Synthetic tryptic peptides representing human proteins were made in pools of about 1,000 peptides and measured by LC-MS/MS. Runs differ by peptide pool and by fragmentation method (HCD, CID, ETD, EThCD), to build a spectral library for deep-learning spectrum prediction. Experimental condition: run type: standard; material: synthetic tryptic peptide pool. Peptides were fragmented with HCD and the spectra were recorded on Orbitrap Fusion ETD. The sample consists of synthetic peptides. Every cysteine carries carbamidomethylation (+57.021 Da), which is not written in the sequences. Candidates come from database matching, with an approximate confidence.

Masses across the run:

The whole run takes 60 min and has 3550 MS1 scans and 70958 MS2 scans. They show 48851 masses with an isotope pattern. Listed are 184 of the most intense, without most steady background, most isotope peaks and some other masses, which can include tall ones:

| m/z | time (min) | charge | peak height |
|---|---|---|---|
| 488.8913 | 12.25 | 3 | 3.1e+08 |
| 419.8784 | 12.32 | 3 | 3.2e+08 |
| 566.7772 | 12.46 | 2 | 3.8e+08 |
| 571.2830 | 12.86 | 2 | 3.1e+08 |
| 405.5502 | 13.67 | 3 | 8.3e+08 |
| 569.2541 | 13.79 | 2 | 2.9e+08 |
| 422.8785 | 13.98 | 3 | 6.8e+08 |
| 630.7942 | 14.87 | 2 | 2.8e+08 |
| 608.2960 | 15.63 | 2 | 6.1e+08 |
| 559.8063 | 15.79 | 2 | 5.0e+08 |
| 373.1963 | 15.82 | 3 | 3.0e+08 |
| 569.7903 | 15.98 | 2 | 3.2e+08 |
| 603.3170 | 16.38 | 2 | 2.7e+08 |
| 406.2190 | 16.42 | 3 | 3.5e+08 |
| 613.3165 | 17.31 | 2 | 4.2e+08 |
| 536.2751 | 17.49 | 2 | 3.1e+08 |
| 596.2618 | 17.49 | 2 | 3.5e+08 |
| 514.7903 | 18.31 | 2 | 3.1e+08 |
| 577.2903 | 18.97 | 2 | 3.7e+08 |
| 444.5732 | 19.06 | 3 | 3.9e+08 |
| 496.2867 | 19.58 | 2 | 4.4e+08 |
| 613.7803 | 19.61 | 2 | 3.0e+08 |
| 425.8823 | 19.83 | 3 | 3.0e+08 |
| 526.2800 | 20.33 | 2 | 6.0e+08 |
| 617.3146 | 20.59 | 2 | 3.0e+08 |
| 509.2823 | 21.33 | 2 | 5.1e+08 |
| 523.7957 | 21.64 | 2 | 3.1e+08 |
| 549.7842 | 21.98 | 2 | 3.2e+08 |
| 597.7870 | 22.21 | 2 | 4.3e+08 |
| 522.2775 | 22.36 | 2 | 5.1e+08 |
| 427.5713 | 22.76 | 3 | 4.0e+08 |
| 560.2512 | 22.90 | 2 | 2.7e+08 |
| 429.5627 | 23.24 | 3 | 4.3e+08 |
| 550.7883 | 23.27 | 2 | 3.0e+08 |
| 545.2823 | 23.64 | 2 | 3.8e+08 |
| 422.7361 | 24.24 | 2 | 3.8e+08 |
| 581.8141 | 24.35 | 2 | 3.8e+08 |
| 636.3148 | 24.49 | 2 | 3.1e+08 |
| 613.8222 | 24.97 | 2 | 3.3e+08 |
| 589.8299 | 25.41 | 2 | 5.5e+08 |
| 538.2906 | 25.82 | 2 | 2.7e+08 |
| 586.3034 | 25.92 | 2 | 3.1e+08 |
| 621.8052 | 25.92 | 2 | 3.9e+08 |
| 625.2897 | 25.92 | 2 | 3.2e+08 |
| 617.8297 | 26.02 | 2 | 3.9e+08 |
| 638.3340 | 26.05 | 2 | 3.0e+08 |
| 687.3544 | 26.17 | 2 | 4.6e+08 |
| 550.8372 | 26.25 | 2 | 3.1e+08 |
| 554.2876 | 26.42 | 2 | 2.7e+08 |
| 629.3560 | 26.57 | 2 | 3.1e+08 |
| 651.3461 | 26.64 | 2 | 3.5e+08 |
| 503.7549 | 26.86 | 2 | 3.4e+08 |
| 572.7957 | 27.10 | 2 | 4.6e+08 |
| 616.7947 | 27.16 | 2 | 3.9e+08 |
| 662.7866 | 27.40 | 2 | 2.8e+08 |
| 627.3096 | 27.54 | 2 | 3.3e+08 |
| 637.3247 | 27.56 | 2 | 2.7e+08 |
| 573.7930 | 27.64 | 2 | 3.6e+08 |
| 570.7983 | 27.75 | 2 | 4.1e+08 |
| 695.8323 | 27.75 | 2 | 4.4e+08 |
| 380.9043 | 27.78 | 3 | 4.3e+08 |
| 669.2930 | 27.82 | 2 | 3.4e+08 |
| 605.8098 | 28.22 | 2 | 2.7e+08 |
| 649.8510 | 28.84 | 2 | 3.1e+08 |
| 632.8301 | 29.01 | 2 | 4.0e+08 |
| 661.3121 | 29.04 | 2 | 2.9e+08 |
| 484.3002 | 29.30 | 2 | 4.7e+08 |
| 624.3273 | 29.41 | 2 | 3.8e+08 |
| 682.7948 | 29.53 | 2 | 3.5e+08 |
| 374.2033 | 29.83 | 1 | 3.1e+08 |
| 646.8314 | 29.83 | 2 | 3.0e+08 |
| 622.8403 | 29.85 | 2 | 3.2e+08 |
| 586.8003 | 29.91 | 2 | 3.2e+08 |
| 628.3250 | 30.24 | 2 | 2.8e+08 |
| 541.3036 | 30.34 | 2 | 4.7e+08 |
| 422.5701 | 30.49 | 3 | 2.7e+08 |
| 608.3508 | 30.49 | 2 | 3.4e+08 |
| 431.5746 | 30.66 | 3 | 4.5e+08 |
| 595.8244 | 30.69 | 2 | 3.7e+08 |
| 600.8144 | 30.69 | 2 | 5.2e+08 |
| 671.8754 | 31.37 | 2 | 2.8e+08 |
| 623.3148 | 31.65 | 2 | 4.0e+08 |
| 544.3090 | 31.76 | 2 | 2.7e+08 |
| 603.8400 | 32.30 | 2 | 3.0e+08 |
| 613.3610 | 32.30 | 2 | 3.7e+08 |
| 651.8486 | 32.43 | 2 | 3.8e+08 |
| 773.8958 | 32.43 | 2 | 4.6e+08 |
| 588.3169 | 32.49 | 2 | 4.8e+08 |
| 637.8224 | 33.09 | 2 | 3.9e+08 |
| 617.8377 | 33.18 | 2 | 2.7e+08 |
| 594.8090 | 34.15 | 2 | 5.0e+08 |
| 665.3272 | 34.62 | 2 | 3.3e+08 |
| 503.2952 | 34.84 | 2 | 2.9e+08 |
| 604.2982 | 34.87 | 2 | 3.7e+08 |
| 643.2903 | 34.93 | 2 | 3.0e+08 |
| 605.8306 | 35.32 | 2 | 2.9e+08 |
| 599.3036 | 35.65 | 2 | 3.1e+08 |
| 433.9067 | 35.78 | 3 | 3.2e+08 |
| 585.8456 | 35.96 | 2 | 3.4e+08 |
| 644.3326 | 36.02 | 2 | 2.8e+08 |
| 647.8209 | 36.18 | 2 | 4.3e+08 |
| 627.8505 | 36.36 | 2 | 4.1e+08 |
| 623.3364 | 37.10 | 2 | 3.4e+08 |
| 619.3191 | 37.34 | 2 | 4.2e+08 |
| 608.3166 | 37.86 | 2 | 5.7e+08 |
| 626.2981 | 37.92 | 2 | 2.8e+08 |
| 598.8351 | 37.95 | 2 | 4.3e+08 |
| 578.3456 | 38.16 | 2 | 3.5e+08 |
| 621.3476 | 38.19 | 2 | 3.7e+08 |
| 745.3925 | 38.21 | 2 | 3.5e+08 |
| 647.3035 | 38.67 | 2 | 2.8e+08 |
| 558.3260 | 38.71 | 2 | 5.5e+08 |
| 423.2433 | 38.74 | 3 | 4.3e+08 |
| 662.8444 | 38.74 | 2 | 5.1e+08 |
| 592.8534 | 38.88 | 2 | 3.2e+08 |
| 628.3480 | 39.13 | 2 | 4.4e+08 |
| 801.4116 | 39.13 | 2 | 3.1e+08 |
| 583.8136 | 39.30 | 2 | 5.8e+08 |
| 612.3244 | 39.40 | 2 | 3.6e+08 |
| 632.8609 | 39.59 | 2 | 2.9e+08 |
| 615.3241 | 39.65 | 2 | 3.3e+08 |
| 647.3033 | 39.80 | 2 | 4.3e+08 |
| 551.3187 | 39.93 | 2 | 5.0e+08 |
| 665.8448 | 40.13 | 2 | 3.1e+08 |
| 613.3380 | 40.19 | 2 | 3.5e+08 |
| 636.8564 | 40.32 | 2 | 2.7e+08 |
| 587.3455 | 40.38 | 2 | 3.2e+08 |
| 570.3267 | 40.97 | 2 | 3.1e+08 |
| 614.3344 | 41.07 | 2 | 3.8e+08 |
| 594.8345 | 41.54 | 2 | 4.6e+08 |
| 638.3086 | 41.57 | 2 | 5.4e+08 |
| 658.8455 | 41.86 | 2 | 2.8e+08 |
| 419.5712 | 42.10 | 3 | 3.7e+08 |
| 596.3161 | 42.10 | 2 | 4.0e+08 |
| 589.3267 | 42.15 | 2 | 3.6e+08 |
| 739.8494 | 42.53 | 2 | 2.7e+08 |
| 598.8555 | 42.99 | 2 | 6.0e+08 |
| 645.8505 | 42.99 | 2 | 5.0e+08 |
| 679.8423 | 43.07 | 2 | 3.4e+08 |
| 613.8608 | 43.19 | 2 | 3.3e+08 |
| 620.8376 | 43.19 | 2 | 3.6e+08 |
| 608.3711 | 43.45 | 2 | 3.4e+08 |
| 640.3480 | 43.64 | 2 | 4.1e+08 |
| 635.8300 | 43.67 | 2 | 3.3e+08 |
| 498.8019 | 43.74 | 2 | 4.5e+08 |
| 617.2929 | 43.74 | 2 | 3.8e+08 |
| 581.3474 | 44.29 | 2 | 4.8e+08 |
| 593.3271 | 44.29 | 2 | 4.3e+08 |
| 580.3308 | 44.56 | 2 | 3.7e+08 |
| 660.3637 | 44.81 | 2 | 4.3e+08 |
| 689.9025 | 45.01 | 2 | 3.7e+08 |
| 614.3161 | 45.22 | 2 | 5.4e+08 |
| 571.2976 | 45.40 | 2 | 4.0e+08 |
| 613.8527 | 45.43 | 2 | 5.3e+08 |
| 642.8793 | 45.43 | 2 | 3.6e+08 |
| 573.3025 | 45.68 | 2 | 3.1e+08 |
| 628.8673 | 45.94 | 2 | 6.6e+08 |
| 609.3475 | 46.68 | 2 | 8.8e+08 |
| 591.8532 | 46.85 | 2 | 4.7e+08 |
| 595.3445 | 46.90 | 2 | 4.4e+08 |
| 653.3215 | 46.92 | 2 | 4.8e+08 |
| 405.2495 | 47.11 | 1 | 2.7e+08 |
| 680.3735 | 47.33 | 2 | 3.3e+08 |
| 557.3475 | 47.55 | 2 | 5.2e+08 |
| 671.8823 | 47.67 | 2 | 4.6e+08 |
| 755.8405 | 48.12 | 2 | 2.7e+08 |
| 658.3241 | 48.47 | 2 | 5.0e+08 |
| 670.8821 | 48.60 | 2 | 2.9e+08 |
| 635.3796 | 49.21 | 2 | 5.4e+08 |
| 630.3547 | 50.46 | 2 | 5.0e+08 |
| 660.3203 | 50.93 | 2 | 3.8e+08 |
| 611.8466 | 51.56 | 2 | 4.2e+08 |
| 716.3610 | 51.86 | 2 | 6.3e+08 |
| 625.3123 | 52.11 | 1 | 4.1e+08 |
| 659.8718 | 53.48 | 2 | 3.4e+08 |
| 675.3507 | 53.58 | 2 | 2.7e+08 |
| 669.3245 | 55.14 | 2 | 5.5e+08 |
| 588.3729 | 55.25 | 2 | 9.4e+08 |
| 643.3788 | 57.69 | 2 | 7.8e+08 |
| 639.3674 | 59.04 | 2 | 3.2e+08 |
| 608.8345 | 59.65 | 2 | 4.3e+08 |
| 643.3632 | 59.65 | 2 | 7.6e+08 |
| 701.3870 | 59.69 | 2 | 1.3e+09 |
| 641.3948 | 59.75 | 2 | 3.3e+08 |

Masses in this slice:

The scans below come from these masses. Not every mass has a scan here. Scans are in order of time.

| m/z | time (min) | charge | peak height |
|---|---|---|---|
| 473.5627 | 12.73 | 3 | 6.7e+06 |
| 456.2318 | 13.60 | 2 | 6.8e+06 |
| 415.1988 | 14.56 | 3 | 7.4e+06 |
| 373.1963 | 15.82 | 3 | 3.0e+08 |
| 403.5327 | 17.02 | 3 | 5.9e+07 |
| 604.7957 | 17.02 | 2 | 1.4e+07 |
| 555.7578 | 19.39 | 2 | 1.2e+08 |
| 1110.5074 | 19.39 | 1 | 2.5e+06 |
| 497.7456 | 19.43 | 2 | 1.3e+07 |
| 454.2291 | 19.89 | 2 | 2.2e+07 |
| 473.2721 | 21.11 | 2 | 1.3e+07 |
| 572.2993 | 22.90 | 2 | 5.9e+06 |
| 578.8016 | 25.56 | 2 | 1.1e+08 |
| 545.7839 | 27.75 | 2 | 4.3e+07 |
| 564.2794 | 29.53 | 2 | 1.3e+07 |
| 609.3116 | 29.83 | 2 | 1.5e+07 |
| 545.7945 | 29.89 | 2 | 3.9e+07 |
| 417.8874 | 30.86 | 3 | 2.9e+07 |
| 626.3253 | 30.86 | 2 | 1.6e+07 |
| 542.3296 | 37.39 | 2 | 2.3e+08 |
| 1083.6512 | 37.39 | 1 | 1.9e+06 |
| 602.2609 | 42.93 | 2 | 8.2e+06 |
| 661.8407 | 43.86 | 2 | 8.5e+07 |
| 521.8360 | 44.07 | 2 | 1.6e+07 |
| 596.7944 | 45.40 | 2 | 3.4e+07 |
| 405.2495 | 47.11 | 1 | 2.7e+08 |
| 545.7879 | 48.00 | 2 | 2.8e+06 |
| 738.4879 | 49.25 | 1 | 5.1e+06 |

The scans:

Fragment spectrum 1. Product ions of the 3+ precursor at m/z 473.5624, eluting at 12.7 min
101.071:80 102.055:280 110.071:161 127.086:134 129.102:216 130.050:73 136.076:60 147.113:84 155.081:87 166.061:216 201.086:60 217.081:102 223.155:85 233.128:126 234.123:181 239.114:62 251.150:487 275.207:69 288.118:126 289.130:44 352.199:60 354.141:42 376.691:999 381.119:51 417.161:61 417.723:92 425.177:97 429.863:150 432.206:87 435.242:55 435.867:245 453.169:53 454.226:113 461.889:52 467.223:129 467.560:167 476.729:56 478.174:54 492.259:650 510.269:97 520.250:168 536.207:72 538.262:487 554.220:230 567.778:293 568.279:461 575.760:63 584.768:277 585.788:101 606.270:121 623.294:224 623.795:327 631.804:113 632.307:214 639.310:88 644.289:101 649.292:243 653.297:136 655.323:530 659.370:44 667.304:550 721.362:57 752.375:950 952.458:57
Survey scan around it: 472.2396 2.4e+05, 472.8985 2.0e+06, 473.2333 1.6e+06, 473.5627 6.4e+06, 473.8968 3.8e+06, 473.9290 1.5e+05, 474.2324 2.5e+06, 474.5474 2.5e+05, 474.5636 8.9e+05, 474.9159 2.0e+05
Leading candidate: IHTDAEPYGCKK
Est. probability: 99%
Identified fragments: {"376.691": "y6++", "752.375": "y6", "492.259": "y4", "667.304": "b6", "655.323": "y5", "251.150": "b2", "538.262": "b5", "102.055": "immonium E", "584.768": "y10++", "435.867": "y11+++", "649.292": "b6-H2O", "129.102": "y1-H2O", "520.250": "b5-H2O", "467.560": "precursor-H2O+++", "110.071": "immonium H", "653.297": "y11++", "467.223": "b4", "288.118": "int TDA", "606.270": "int PYGCK", "217.081": "int TD", "644.289": "y11-H2O++", "510.269": "a5", "425.177": "int HTDA", "639.310": "a6", "432.206": "y7-H2O++", "223.155": "a2", "147.113": "y1", "275.207": "y2", "575.760": "y10-H2O++", "239.114": "int HT", "417.161": "int TDAE", "136.076": "immonium Y", "352.199": "b3", "201.086": "int AE", "952.458": "y8", "476.729": "y8++", "435.242": "y3", "478.174": "int PYGC", "381.119": "int YGC", "289.130": "int CK", "354.141": "int HTD"}

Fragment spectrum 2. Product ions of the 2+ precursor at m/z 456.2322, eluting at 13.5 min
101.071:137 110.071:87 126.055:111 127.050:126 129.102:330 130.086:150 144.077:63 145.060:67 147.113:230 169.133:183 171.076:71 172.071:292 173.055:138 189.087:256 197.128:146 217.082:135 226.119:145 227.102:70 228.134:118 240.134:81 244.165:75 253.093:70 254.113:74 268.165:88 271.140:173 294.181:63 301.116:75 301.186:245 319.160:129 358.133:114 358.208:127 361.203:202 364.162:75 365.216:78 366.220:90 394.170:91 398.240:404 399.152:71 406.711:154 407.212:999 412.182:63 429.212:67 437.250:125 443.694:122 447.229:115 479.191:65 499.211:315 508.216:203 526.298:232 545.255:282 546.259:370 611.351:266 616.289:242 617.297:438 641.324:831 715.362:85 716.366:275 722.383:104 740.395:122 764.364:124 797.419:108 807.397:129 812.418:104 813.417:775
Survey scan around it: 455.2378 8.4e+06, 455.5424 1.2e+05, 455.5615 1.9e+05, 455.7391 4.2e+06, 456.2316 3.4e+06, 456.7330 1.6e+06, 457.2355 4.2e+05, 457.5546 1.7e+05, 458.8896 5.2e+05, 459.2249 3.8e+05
Leading candidate: NGVDGAPGPK
Est. probability: 99%
Identified fragments: {"641.324": "y7", "398.240": "y4", "129.102": "y1-H2O", "172.071": "b2", "301.186": "y3", "526.298": "y6", "147.113": "y1", "271.140": "b3", "130.086": "y1-NH3", "226.119": "int GAP", "740.395": "y8", "447.229": "precursor-H2O++", "797.419": "y9", "722.383": "y8-H2O", "244.165": "y2", "254.113": "b3-NH3", "144.077": "a2"}

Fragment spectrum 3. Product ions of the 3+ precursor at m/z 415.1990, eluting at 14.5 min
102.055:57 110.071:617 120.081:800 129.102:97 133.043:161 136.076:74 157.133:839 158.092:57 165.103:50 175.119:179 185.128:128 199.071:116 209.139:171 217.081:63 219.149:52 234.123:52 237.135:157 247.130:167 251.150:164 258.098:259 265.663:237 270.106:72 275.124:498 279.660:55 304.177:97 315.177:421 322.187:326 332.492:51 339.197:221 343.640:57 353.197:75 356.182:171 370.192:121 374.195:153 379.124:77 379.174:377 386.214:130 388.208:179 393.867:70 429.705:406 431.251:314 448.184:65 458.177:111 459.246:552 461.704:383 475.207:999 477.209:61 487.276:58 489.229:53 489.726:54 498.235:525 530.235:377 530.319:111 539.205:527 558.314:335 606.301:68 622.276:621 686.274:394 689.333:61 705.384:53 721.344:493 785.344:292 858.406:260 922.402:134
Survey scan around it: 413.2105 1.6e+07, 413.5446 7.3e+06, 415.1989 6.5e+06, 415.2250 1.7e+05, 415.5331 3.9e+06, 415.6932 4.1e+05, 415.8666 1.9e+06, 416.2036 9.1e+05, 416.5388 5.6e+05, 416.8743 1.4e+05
Leading candidate: ALHHVFCGM(+15.99)R
Est. probability: 99%
Identified fragments: {"475.207": "y4-CH4SO", "157.133": "a2", "120.081": "immonium F", "622.276": "y5-CH4SO", "110.071": "immonium H", "459.246": "b4", "539.205": "y4", "498.235": "y8-CH4SO++", "275.124": "int HH", "721.344": "y6-CH4SO", "315.177": "y3-CH4SO", "686.274": "y5", "379.174": "y3", "530.235": "y8++", "558.314": "b5", "322.187": "b3", "431.251": "a4", "785.344": "y6", "858.406": "y7-CH4SO", "175.119": "y1", "388.208": "int LHH", "209.139": "int HV-CO", "247.130": "int HH-CO", "251.150": "int LH", "133.043": "immonium C(cam)", "237.135": "int HV", "374.195": "int HHV", "185.128": "b2", "530.319": "a5", "304.177": "b3-H2O", "353.197": "b6++", "270.106": "y4++", "393.867": "precursor-CH4SO+++", "487.276": "int LHHV", "158.092": "y1-NH3", "343.640": "y5++", "279.660": "b5++", "705.384": "b6"}

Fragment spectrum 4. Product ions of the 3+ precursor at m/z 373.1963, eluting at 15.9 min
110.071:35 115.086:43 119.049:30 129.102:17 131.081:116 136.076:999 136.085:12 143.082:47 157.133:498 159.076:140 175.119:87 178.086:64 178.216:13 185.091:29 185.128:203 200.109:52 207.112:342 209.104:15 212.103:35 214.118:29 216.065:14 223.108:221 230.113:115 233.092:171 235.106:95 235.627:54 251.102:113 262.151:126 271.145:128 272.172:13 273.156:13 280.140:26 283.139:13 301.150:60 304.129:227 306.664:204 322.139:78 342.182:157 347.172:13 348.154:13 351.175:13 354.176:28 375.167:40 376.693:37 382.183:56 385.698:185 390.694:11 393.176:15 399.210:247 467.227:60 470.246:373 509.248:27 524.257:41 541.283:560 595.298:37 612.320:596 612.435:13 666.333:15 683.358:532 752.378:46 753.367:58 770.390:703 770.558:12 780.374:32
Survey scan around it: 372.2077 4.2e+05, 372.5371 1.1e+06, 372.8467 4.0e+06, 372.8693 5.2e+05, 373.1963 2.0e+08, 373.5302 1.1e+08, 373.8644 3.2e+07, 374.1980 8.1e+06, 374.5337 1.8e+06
Leading candidate: LAYSAAAAHSR
Est. probability: 99%
Identified fragments: {"136.076": "immonium Y", "770.390": "y8", "612.320": "y6", "541.283": "y5", "683.358": "y7", "157.133": "a2", "470.246": "y4", "207.112": "int AY-CO", "399.210": "y3", "304.129": "int AYS-H2O", "223.108": "int YS-CO", "306.664": "y6++", "185.128": "b2", "385.698": "y8++", "233.092": "int YS-H2O", "342.182": "y7++", "159.076": "int SA", "271.145": "y5++", "262.151": "y2", "131.081": "int SA-CO", "230.113": "int SAA", "251.102": "int YS", "235.106": "int AY", "175.119": "y1", "322.139": "int AYS", "301.150": "int SAAA", "467.227": "y9++", "753.367": "y8-NH3", "382.183": "y3-NH3", "235.627": "y4++", "200.109": "y3++", "143.082": "int AA", "752.378": "y8-H2O", "115.086": "int AA-CO", "524.257": "y5-NH3", "376.693": "y8-H2O++", "595.298": "y6-NH3", "212.103": "int SAA-H2O", "110.071": "immonium H", "214.118": "int AAA", "280.140": "int AAH", "209.104": "int AH", "393.176": "int AYSA", "666.333": "y7-NH3", "351.175": "int AAAH"}

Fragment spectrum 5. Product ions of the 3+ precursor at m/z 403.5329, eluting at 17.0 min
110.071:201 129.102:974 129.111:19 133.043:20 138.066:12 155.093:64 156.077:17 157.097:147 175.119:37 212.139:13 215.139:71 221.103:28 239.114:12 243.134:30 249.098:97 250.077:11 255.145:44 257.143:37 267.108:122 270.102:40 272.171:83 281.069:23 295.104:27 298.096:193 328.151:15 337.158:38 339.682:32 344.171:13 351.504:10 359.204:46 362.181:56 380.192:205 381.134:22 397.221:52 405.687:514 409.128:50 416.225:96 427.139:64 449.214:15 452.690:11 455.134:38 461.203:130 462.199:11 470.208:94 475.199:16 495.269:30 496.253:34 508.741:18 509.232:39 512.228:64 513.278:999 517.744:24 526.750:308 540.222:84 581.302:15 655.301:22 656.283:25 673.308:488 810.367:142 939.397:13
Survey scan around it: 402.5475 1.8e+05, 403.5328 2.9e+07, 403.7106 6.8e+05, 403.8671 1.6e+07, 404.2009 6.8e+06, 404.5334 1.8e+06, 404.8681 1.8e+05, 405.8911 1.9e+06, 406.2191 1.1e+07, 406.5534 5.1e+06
Leading candidate: GVLEHCPGSPR
Est. probability: 99%
Identified fragments: {"513.278": "y5", "129.102": "a2", "405.687": "y7++", "673.308": "y6", "526.750": "y9++", "380.192": "int LEH", "110.071": "immonium H", "298.096": "int HC", "157.097": "b2", "810.367": "y7", "461.203": "y8-H2O++", "267.108": "int EH", "249.098": "int EH-H2O", "416.225": "y4", "470.208": "y8++", "540.222": "int LEHC", "272.171": "y2", "215.139": "int LE-CO", "427.139": "int EHC", "362.181": "int LEH-H2O", "409.128": "int EHC-H2O", "359.204": "y3", "255.145": "y2-NH3", "270.102": "int HC-CO", "337.158": "y6++", "257.143": "y5++", "175.119": "y1", "496.253": "y5-NH3", "243.134": "int LE", "495.269": "y5-H2O", "656.283": "y6-NH3", "517.744": "b10++", "655.301": "y6-H2O", "133.043": "immonium C(cam)", "129.111": "immonium R", "328.151": "y6-H2O++", "239.114": "int EH-CO", "351.504": "y9+++"}

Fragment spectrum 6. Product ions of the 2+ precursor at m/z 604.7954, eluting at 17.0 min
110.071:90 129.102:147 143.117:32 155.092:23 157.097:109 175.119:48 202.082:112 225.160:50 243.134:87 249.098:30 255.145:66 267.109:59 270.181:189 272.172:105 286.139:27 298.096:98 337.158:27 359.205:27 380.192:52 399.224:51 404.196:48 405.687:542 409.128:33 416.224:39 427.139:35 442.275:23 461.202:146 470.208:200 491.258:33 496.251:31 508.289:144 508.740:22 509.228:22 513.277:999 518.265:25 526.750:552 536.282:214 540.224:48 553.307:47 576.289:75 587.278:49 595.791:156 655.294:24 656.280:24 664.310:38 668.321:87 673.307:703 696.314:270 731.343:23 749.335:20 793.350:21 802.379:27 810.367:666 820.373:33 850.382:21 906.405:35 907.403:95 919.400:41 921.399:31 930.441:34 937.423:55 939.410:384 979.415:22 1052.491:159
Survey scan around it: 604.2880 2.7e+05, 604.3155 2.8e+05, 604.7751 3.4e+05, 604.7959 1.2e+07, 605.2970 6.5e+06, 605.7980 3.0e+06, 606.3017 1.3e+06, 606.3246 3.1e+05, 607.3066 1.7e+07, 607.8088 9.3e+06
Same neutral mass as scan 5, in a different charge state and at about the same time. Shared peaks include scan 5's y4, y5, y6, y6++, y7, y7++, y8++ and y9++.
Leading candidate: GVLEHCPGSPR
Est. probability: 99%
Identified fragments: {"513.277": "y5", "673.307": "y6", "810.367": "y7", "526.750": "y9++", "405.687": "y7++", "939.410": "y8", "696.314": "b6", "536.282": "b5", "470.208": "y8++", "270.181": "b3", "1052.491": "y9", "595.791": "precursor-H2O++", "129.102": "a2", "461.202": "y8-H2O++", "508.289": "a5", "157.097": "b2", "272.172": "y2", "298.096": "int HC", "110.071": "immonium H", "668.321": "a6", "243.134": "int LE", "576.289": "y10++", "255.145": "y2-NH3", "267.109": "int EH", "937.423": "b9", "380.192": "int LEH", "399.224": "b4", "175.119": "y1", "540.224": "int LEHC", "919.400": "b9-H2O", "416.224": "y4", "427.139": "int EHC", "409.128": "int EHC-H2O", "496.251": "y5-NH3", "921.399": "y8-H2O", "249.098": "int EH-H2O", "359.205": "y3", "337.158": "y6++", "656.280": "y6-NH3", "655.294": "y6-H2O", "508.740": "b10-H2O++", "850.382": "b8"}

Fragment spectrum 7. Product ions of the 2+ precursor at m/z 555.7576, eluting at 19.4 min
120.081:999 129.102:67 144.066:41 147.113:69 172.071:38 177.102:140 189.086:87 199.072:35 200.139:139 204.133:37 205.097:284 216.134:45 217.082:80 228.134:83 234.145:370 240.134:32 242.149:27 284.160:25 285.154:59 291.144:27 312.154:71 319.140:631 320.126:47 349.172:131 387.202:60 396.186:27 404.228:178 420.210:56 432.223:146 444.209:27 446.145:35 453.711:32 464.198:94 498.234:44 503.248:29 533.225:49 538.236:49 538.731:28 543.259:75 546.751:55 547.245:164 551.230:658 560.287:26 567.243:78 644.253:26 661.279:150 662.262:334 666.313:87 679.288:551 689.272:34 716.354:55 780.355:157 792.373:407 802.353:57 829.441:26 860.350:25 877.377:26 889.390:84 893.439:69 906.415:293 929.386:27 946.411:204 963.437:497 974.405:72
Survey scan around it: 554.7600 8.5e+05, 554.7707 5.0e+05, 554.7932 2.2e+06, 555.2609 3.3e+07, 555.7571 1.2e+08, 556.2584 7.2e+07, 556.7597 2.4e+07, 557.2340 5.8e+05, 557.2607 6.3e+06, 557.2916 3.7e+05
Leading candidate: FGNLQSDDSK
Est. probability: 99%
Identified fragments: {"120.081": "immonium F", "551.230": "y5", "319.140": "b3", "679.288": "y6", "963.437": "y9", "792.373": "y7", "234.145": "y2", "662.262": "y6-NH3", "906.415": "y8", "205.097": "b2", "404.228": "a4", "547.245": "precursor-NH3++", "661.279": "y6-H2O", "432.223": "b4", "177.102": "a2", "200.139": "int NL-CO", "349.172": "y3", "464.198": "y4", "889.390": "y8-NH3", "228.134": "int NL", "543.259": "b5-NH3", "147.113": "y1", "129.102": "y1-H2O", "285.154": "int GNL", "546.751": "precursor-H2O++", "533.225": "y5-H2O", "216.134": "y2-H2O", "172.071": "int GN", "446.145": "int QSDD", "453.711": "y8++", "242.149": "int LQ", "291.144": "a3", "444.209": "int LQSD", "560.287": "b5"}

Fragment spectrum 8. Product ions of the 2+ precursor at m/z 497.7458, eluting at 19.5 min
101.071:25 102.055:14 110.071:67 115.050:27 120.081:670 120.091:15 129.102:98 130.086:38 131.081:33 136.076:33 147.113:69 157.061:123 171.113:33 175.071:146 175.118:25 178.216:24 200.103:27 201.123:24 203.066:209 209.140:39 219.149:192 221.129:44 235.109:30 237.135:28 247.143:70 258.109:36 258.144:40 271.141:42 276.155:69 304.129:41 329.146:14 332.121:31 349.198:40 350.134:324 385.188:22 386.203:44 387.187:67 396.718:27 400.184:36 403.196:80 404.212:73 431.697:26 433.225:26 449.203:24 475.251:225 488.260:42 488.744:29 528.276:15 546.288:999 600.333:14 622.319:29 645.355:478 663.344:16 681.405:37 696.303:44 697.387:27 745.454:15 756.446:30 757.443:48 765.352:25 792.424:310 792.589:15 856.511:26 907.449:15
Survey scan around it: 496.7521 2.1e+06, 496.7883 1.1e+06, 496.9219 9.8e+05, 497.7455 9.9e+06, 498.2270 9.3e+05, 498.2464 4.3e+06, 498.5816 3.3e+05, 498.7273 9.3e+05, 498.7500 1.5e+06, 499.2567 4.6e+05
Leading candidate: SDFVAAQEK
Est. probability: 99%
Identified fragments: {"546.288": "y5", "120.081": "immonium F", "645.355": "y6", "350.134": "b3", "792.424": "y7", "475.251": "y4", "203.066": "b2", "219.149": "int FV-CO", "175.071": "a2", "129.102": "y1-H2O", "404.212": "y3", "247.143": "int FV", "147.113": "y1", "276.155": "y2", "387.187": "y3-NH3", "386.203": "y3-H2O", "271.141": "int AAQ", "258.144": "y2-H2O", "130.086": "y1-NH3", "258.109": "int QE", "400.184": "int AAQE", "171.113": "int VA", "332.121": "b3-H2O", "488.744": "precursor-H2O++", "396.718": "y7++", "200.103": "int AQ", "101.071": "immonium Q", "449.203": "b4", "907.449": "y8", "528.276": "y5-H2O", "102.055": "immonium E", "329.146": "int AQE"}

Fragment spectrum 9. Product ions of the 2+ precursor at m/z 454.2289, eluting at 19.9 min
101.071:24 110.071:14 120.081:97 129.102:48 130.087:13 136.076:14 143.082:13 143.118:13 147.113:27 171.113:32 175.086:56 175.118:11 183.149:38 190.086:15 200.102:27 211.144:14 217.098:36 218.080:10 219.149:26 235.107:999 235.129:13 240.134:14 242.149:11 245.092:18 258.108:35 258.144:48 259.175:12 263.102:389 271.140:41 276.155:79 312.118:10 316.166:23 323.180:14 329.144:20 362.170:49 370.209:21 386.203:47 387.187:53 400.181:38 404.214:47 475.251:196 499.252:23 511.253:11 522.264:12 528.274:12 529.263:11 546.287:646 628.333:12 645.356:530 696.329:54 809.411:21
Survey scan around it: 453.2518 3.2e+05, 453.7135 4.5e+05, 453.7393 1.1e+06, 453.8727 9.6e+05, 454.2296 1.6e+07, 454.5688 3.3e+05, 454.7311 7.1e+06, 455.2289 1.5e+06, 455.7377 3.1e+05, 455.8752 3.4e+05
Compared with scan 8, this peptide measures about 87.03 Da lighter. Recurring here: that scan's y1, y2, y3, y4, y5 and y6. Moved by the same mass: that scan's b3 to 263.102 (b2 here), b4 to 362.170 (b3 here).
Leading candidate: DFVAAQEK
Est. probability: 99%
Identified fragments: {"235.107": "a2", "546.287": "y5", "645.356": "y6", "263.102": "b2", "475.251": "y4", "120.081": "immonium F", "276.155": "y2", "387.187": "y3-NH3", "362.170": "b3", "258.144": "y2-H2O", "129.102": "y1-H2O", "404.214": "y3", "386.203": "y3-H2O", "271.140": "int AAQ", "400.181": "int AAQE", "258.108": "int QE", "171.113": "int VA", "147.113": "y1", "200.102": "int AQ", "101.071": "immonium Q", "370.209": "int VAAQ", "329.144": "int AQE", "245.092": "b2-H2O", "323.180": "y6++", "130.087": "y1-NH3", "143.082": "int AA", "143.118": "int VA-CO", "628.333": "y6-NH3", "528.274": "y5-H2O", "529.263": "y5-NH3", "242.149": "int VAA"}

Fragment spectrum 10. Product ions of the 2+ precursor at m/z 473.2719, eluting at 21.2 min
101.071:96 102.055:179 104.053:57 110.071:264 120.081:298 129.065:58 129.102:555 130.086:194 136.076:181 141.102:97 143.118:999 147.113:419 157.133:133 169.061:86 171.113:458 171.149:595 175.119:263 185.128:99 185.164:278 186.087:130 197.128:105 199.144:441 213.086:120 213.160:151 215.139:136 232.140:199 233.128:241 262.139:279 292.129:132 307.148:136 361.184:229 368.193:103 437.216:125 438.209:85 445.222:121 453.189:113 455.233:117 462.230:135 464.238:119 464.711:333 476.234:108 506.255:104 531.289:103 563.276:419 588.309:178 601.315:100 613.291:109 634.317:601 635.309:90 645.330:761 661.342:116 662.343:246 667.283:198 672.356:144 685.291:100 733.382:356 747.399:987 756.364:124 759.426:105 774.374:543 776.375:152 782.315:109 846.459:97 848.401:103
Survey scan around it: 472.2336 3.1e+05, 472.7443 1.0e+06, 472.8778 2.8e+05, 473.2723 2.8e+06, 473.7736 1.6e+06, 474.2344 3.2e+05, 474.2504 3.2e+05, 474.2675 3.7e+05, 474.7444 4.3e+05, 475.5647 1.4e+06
Leading candidate: VVLATAESR
Est. probability: 99%
Identified fragments: {"747.399": "y7", "634.317": "y6", "171.149": "a2", "199.144": "b2", "563.276": "y5", "175.119": "y1", "102.055": "immonium E", "462.230": "y4", "846.459": "y8", "635.309": "y6 iso1"}

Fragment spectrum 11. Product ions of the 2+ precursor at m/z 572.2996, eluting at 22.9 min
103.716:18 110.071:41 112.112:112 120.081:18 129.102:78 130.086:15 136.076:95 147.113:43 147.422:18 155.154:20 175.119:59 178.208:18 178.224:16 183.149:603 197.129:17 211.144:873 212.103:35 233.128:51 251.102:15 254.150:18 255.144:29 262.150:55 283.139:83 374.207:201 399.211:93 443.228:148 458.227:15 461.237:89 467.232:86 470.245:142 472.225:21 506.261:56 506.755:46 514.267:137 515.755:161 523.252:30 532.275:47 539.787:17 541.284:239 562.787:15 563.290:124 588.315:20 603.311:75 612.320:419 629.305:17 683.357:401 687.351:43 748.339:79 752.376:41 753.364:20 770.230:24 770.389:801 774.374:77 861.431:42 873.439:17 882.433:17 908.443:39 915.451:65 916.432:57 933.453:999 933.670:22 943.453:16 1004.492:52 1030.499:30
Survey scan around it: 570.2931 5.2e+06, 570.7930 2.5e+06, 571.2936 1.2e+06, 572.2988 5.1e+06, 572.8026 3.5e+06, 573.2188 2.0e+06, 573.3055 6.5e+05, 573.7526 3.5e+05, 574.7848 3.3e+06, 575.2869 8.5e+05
Against scan 4, the neutral mass is about 26.02 Da heavier. The peaks in common include that scan's y2, y3, y4, y5, y6, y7, y8 and y9++. Shifted by that mass: scan 4's b2 to 211.144.
Leading candidate: (+26.02)-LAYSAAAAHSR
Est. probability: 80%
Identified fragments: {"933.453": "y9", "211.144": "b2", "770.389": "y8", "183.149": "a2", "612.320": "y6", "683.357": "y7", "541.284": "y5", "374.207": "b3", "443.228": "b4-H2O", "470.245": "y4", "514.267": "b5-H2O", "563.290": "precursor-H2O++", "112.112": "a1", "136.076": "immonium Y", "399.211": "y3", "461.237": "b4", "467.232": "y9++", "603.311": "b6", "175.119": "y1", "916.432": "y9-NH3", "262.150": "y2", "1004.492": "y10", "532.275": "b5", "752.376": "y8-H2O", "110.071": "immonium H", "753.364": "y8-NH3", "458.227": "y9-H2O++", "251.102": "int YS"}

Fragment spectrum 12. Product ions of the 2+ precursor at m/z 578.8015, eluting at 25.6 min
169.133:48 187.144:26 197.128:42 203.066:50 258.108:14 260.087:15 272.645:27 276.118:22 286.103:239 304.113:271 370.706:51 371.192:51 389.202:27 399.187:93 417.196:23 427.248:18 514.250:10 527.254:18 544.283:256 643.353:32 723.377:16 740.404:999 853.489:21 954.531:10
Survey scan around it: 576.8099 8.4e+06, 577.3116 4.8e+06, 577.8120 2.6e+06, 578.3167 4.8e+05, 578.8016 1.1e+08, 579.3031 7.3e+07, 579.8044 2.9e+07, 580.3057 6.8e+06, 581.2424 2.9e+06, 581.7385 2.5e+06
Leading candidate: SDTLPVPSGQR
Est. probability: 99%
Identified fragments: {"740.404": "y7", "304.113": "b3", "544.283": "y5", "286.103": "b3-H2O", "399.187": "b4-H2O", "370.706": "y7++", "203.066": "b2", "169.133": "int PV-CO", "197.128": "int PV", "643.353": "y6", "272.645": "y5++", "389.202": "a4", "417.196": "b4", "276.118": "a3", "853.489": "y8", "427.248": "y8++", "527.254": "y5-NH3", "723.377": "y7-NH3", "954.531": "y9", "514.250": "b5"}

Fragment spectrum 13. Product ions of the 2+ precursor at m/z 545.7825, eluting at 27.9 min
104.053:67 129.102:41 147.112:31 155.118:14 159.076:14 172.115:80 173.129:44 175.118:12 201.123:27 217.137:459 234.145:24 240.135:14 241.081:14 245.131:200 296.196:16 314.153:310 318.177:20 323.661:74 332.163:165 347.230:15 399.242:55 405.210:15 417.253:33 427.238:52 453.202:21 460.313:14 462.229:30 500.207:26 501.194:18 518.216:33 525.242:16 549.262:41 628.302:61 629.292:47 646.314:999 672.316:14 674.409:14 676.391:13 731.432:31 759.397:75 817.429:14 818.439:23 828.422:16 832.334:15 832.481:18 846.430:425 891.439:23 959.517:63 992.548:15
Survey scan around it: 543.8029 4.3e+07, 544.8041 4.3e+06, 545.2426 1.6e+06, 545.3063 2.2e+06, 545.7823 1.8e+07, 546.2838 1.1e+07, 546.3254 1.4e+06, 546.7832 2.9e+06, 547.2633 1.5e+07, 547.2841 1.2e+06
Leading candidate: MLSIPSGSGNK
Est. probability: 99%
Identified fragments: {"646.314": "y7", "217.137": "a2", "846.430": "y9", "314.153": "b3-H2O", "245.131": "b2", "332.163": "b3", "759.397": "y8", "323.661": "y7++", "104.053": "immonium M", "959.517": "y10", "628.302": "y7-H2O", "427.238": "b4-H2O", "629.292": "y7-NH3", "173.129": "int LS-CO", "129.102": "y1-H2O", "549.262": "y6", "147.112": "y1", "462.229": "y5", "201.123": "int LS", "500.207": "int PSGSGN", "318.177": "y3", "828.422": "y9-H2O", "405.210": "y4"}

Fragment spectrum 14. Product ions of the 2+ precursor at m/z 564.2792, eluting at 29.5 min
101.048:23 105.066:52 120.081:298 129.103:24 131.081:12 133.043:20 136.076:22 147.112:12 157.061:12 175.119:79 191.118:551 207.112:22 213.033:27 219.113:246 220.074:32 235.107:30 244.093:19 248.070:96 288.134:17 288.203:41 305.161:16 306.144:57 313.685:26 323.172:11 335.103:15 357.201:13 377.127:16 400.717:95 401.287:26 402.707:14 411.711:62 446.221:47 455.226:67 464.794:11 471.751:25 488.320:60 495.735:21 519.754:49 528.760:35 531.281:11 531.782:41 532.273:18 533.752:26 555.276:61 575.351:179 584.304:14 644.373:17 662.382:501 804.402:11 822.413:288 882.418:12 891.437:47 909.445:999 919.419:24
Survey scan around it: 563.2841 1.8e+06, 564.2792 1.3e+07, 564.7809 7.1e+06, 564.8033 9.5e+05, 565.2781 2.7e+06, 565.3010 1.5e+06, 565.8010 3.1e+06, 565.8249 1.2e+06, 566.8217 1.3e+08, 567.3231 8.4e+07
Leading candidate: AFSCSSSLIR
Est. probability: 99%
Identified fragments: {"909.445": "y8", "191.118": "a2", "662.382": "y6", "120.081": "immonium F", "822.413": "y7", "219.113": "b2", "575.351": "y5", "248.070": "int SC", "175.119": "y1", "455.226": "y8++", "411.711": "y7++", "555.276": "precursor-H2O++", "488.320": "y4", "306.144": "b3", "519.754": "y9-H2O++", "446.221": "y8-H2O++", "891.437": "y8-H2O", "288.203": "y2", "528.760": "y9++", "220.074": "int SC-CO", "235.107": "int FS", "401.287": "y3", "207.112": "int FS-CO", "133.043": "immonium C(cam)", "644.373": "y6-H2O", "288.134": "b3-H2O", "335.103": "int SCS", "402.707": "y7-H2O++", "804.402": "y7-H2O"}

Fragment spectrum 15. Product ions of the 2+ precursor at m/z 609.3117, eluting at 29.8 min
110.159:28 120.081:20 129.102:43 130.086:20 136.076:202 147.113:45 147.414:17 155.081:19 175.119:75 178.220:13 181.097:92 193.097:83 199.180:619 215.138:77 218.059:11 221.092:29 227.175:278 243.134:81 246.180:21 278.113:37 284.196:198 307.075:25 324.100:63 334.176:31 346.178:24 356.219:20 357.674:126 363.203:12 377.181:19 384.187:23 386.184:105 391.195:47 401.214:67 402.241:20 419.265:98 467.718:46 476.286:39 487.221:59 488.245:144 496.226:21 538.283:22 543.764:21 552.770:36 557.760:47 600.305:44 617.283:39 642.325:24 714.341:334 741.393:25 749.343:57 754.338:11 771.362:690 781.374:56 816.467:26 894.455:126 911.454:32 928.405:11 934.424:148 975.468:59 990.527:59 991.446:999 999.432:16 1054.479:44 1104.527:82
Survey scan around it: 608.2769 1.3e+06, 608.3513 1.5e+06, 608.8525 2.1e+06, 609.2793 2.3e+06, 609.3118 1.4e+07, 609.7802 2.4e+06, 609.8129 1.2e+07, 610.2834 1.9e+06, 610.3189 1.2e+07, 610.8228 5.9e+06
Leading candidate: LLGYGPESPER
Est. probability: 99%
Identified fragments: {"991.446": "y9", "771.362": "y7", "199.180": "a2", "714.341": "y6", "227.175": "b2", "136.076": "immonium Y", "284.196": "b3", "934.424": "y8", "488.245": "y4", "357.674": "y6++", "386.184": "y7++", "193.097": "int GY-CO", "1104.527": "y10", "175.119": "y1", "401.214": "y3", "487.221": "y9-H2O++", "391.195": "int LGYG", "467.718": "y8++", "600.305": "precursor-H2O++", "617.283": "y5", "278.113": "int GYG", "552.770": "y10++", "334.176": "int LGY", "221.092": "int GY", "384.187": "y3-NH3", "496.226": "y9++", "543.764": "y10-H2O++", "155.081": "int GP", "377.181": "y7-H2O++", "754.338": "y7-NH3"}

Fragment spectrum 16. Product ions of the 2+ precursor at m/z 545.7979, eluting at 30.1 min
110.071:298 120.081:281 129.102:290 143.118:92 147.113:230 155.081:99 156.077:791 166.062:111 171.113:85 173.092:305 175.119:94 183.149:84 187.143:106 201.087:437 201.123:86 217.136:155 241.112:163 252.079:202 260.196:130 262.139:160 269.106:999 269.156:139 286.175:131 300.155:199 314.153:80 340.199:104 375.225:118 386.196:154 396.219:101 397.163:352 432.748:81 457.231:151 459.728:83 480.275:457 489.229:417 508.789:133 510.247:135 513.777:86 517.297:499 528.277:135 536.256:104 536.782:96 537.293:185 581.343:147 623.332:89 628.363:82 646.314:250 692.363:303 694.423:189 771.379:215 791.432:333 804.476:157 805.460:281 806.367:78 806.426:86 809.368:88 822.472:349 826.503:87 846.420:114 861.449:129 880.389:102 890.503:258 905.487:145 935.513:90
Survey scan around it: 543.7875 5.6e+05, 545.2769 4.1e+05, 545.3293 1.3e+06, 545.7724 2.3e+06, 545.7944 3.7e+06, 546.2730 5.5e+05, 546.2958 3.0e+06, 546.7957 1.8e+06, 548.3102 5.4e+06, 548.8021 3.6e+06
Leading candidate: MHQLLQALH
Est. probability: 90%
Identified fragments: {"269.106": "b2", "156.077": "y1", "480.275": "y8++", "397.163": "b3", "822.472": "y7", "110.071": "immonium H", "805.460": "y7-NH3", "694.423": "y6", "241.112": "a2", "581.343": "y5", "269.156": "y2", "510.247": "b4", "340.199": "y3", "536.782": "precursor-H2O++", "935.513": "b8", "623.332": "b5"}

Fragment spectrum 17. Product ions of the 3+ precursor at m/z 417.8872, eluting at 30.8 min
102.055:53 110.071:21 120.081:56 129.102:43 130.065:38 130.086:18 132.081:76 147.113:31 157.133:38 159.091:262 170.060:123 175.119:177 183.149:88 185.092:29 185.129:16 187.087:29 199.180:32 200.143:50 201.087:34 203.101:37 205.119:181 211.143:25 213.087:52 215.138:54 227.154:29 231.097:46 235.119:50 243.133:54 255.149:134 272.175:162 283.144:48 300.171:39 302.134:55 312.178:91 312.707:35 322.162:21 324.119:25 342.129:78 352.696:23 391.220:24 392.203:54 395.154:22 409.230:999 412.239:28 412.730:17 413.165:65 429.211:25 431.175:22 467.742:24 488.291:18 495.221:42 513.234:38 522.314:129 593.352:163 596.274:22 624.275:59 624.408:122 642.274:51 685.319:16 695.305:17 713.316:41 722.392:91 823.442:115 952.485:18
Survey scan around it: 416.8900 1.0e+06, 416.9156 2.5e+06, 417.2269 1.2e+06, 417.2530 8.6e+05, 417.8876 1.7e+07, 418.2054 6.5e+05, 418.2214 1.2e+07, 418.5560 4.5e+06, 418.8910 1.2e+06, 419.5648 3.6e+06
Leading candidate: WLETEALPHR
Est. probability: 99%
Identified fragments: {"409.230": "y3", "159.091": "immonium W", "205.119": "y3++", "175.119": "y1", "593.352": "y5", "272.175": "a2", "522.314": "y4", "823.442": "y7", "312.178": "y2", "722.392": "y6", "183.149": "int LP-CO", "302.134": "int TEA", "392.203": "y3-NH3", "215.138": "int LE-CO", "243.133": "int LE", "102.055": "immonium E", "213.087": "int ET-H2O", "235.119": "int PH", "231.097": "int ET", "300.171": "b2", "157.133": "int AL-CO", "203.101": "int ET-CO", "201.087": "int EA", "211.143": "int LP", "429.211": "b3", "391.220": "y3-H2O", "467.742": "y8-H2O++", "352.696": "y6-H2O++", "431.175": "int ETEA", "110.071": "immonium H", "952.485": "y8", "185.129": "int AL"}

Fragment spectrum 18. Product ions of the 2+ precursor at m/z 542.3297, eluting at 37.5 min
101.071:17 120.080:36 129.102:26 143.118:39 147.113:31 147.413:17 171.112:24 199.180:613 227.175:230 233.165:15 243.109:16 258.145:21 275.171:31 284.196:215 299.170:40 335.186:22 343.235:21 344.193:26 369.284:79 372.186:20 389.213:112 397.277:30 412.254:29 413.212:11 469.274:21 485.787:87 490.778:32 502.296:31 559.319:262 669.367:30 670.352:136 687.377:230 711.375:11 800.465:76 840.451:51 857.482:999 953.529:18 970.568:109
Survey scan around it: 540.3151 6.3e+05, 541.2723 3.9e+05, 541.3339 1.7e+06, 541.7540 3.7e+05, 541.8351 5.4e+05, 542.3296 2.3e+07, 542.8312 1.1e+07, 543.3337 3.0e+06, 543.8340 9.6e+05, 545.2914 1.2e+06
Leading candidate: LLGLQGLNQK
Est. probability: 99%
Identified fragments: {"857.482": "y8", "199.180": "a2", "559.319": "y5", "227.175": "b2", "687.377": "y6", "284.196": "b3", "670.352": "y6-NH3", "389.213": "y3", "970.568": "y9", "485.787": "y9++", "369.284": "a4", "800.465": "y7", "840.451": "y8-NH3", "299.170": "int GLQ", "143.118": "int LG-CO", "502.296": "y4", "275.171": "y2", "147.113": "y1", "397.277": "b4", "412.254": "int LGLQ", "344.193": "y6++", "129.102": "y1-H2O", "171.112": "int LG", "258.145": "y2-NH3", "372.186": "y3-NH3", "101.071": "immonium Q", "243.109": "int NQ", "413.212": "int QGLN"}

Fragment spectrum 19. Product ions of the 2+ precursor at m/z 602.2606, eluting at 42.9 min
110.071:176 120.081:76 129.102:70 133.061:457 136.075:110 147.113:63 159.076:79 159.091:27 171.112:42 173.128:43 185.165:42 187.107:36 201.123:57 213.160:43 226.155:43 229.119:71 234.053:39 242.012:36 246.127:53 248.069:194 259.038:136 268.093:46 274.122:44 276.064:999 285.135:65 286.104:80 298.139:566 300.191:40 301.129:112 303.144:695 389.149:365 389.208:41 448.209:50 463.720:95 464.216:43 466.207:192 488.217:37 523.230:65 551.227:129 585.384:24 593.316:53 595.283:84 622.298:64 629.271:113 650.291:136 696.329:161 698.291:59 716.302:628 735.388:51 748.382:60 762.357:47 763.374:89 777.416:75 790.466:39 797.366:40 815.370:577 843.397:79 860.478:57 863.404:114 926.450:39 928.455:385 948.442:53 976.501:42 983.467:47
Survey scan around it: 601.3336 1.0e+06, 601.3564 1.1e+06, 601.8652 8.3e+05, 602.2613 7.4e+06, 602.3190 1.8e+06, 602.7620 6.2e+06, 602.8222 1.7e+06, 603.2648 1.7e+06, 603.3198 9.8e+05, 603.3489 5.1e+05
Leading candidate: DCLVSYYHF
Est. probability: 99%
Identified fragments: {"276.064": "b2", "303.144": "y2", "716.302": "y5", "815.370": "y6", "928.455": "y7", "389.149": "b3", "248.069": "a2", "466.207": "y3", "110.071": "immonium H", "551.227": "int SYYH", "629.271": "y4", "301.129": "int YH", "136.075": "immonium Y", "120.081": "immonium F", "285.135": "y2-H2O", "698.291": "y5-H2O", "246.127": "int CL-CO", "274.122": "int CL", "213.160": "int LV", "185.165": "int LV-CO", "797.366": "y6-H2O", "300.191": "int LVS", "488.217": "b4", "187.107": "int VS"}

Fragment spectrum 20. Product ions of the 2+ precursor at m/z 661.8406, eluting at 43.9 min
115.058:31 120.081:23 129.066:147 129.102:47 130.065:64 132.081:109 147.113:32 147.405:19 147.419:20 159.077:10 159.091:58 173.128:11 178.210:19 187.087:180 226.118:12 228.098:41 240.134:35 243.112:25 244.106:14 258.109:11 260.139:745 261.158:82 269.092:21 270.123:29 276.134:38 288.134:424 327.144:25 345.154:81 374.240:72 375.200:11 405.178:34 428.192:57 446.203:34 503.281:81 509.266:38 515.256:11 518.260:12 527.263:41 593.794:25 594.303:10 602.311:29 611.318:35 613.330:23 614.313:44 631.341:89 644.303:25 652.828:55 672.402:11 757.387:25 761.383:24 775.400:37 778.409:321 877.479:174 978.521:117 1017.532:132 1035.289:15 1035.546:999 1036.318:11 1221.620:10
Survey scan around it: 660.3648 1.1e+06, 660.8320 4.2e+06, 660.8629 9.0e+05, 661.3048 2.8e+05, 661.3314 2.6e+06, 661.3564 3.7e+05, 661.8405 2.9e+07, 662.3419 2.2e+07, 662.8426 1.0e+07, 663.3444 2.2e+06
Leading candidate: TWGTVFQELNK
Est. probability: 99%
Identified fragments: {"1035.546": "y9", "260.139": "a2", "288.134": "b2", "778.409": "y6", "877.479": "y7", "1017.532": "y9-H2O", "978.521": "y8", "631.341": "y5", "261.158": "y2", "345.154": "b3", "503.281": "y4", "374.240": "y3", "159.091": "immonium W", "428.192": "b4-H2O", "652.828": "precursor-H2O++", "129.102": "y1-H2O", "614.313": "y5-NH3", "527.263": "b5-H2O", "276.134": "int FQ", "509.266": "y9-H2O++", "611.318": "y10++", "405.178": "int FQE", "446.203": "b4", "147.113": "y1", "270.123": "b2-H2O", "602.311": "y10-H2O++", "327.144": "b3-H2O", "761.383": "y6-NH3", "120.081": "immonium F", "613.330": "y5-H2O", "244.106": "int WG", "518.260": "int FQEL", "258.109": "int QE", "375.200": "int VFQ", "1221.620": "y10", "159.077": "int GT"}

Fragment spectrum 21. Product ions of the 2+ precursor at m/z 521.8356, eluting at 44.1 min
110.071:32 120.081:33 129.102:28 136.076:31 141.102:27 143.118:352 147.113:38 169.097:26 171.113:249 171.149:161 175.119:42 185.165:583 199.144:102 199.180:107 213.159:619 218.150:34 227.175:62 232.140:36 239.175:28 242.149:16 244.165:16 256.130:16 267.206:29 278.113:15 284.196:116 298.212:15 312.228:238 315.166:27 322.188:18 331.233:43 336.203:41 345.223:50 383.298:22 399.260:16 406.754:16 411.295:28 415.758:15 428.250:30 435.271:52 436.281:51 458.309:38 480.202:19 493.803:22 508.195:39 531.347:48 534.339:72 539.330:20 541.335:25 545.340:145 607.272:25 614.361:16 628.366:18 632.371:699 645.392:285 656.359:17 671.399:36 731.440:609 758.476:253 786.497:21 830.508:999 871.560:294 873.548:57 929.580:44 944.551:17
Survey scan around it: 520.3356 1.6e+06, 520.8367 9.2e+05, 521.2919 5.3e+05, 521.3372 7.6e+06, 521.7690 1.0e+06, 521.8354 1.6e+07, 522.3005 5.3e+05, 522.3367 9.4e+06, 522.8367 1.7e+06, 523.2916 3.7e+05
Leading candidate: LVVVSSLLGR
Est. probability: 99%
Identified fragments: {"830.508": "y8", "632.371": "y6", "213.159": "b2", "731.440": "y7", "185.165": "a2", "143.118": "int LG-CO", "171.113": "int LG", "312.228": "b3", "171.149": "int VV-CO", "545.340": "y5", "284.196": "int LLG", "199.180": "int LL-CO", "199.144": "int VV", "227.175": "int LL", "345.223": "y3", "929.580": "y9", "175.119": "y1", "458.309": "y4", "232.140": "y2", "411.295": "b4", "383.298": "a4", "406.754": "y8-H2O++", "614.361": "y6-H2O", "298.212": "int VVV", "415.758": "y8++"}

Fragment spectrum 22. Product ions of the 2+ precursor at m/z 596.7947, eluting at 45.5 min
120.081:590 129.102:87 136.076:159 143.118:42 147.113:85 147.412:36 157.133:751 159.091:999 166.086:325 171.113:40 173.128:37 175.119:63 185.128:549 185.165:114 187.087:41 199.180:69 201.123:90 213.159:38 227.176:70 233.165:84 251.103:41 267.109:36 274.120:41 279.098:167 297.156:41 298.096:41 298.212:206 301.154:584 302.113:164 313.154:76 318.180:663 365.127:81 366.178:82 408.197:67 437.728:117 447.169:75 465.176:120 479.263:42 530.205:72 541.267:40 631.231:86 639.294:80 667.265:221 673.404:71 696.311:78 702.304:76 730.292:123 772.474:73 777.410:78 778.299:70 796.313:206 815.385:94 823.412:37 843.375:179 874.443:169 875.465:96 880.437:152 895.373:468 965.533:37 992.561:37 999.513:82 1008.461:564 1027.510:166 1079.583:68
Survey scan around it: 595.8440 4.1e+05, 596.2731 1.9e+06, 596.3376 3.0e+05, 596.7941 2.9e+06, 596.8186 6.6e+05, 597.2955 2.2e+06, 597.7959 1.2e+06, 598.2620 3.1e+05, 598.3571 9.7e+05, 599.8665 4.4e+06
Leading candidate: ALLVEHCGFF
Est. probability: 99%
Identified fragments: {"157.133": "a2", "120.081": "immonium F", "1008.461": "y8", "185.128": "b2", "895.373": "y7", "166.086": "y1", "667.265": "y5", "298.212": "b3", "796.313": "y6", "1027.510": "b9", "880.437": "b8", "185.165": "int LV-CO", "366.178": "int VEH", "999.513": "a9", "365.127": "int CGF", "313.154": "y2", "530.205": "y4", "778.299": "y6-H2O", "227.176": "int LL", "199.180": "int LL-CO", "479.263": "int LVEH", "298.096": "int HC", "213.159": "int LV", "823.412": "b7", "267.109": "int EH"}

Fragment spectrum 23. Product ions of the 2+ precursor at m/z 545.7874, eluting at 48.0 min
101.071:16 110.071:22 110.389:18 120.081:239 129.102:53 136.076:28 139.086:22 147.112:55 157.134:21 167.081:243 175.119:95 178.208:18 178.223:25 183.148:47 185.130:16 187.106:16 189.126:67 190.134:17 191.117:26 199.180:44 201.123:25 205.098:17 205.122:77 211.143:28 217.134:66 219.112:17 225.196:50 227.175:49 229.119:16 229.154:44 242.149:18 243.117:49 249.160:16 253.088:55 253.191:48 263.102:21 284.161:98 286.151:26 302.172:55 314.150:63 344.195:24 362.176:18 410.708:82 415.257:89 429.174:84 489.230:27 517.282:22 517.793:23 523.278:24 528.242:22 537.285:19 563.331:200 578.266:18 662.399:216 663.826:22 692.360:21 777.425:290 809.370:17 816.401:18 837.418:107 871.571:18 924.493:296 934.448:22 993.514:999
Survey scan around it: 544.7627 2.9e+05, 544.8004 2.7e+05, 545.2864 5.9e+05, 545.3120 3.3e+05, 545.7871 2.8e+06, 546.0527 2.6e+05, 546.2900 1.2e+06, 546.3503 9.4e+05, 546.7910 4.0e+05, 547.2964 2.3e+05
Leading candidate: none found

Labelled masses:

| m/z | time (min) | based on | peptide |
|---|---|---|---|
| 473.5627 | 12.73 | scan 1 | IHTDAEPYGCKK |
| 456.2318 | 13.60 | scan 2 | NGVDGAPGPK |
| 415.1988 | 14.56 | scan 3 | ALHHVFCGM(+15.99)R |
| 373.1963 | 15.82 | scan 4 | LAYSAAAAHSR |
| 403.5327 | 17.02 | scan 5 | GVLEHCPGSPR |
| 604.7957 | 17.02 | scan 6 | GVLEHCPGSPR |
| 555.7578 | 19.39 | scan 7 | FGNLQSDDSK |
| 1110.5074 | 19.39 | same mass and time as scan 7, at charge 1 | FGNLQSDDSK |
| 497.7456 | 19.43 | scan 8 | SDFVAAQEK |
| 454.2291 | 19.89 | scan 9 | DFVAAQEK |
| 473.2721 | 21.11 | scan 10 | VVLATAESR |
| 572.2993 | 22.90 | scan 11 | (+26.02)-LAYSAAAAHSR (uncertain) |
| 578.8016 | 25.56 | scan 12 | SDTLPVPSGQR |
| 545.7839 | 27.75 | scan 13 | MLSIPSGSGNK |
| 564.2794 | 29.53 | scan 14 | AFSCSSSLIR |
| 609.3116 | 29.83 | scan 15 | LLGYGPESPER |
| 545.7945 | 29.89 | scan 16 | MHQLLQALH |
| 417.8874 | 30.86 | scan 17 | WLETEALPHR |
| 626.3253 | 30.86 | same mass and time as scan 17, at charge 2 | WLETEALPHR |
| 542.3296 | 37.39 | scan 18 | LLGLQGLNQK |
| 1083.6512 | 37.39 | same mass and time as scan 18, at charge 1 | LLGLQGLNQK |
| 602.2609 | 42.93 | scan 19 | DCLVSYYHF |
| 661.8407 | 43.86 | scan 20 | TWGTVFQELNK |
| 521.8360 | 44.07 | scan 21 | LVVVSSLLGR |
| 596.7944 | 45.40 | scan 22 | ALLVEHCGFF |
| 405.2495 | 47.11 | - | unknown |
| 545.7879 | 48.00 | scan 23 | unknown |
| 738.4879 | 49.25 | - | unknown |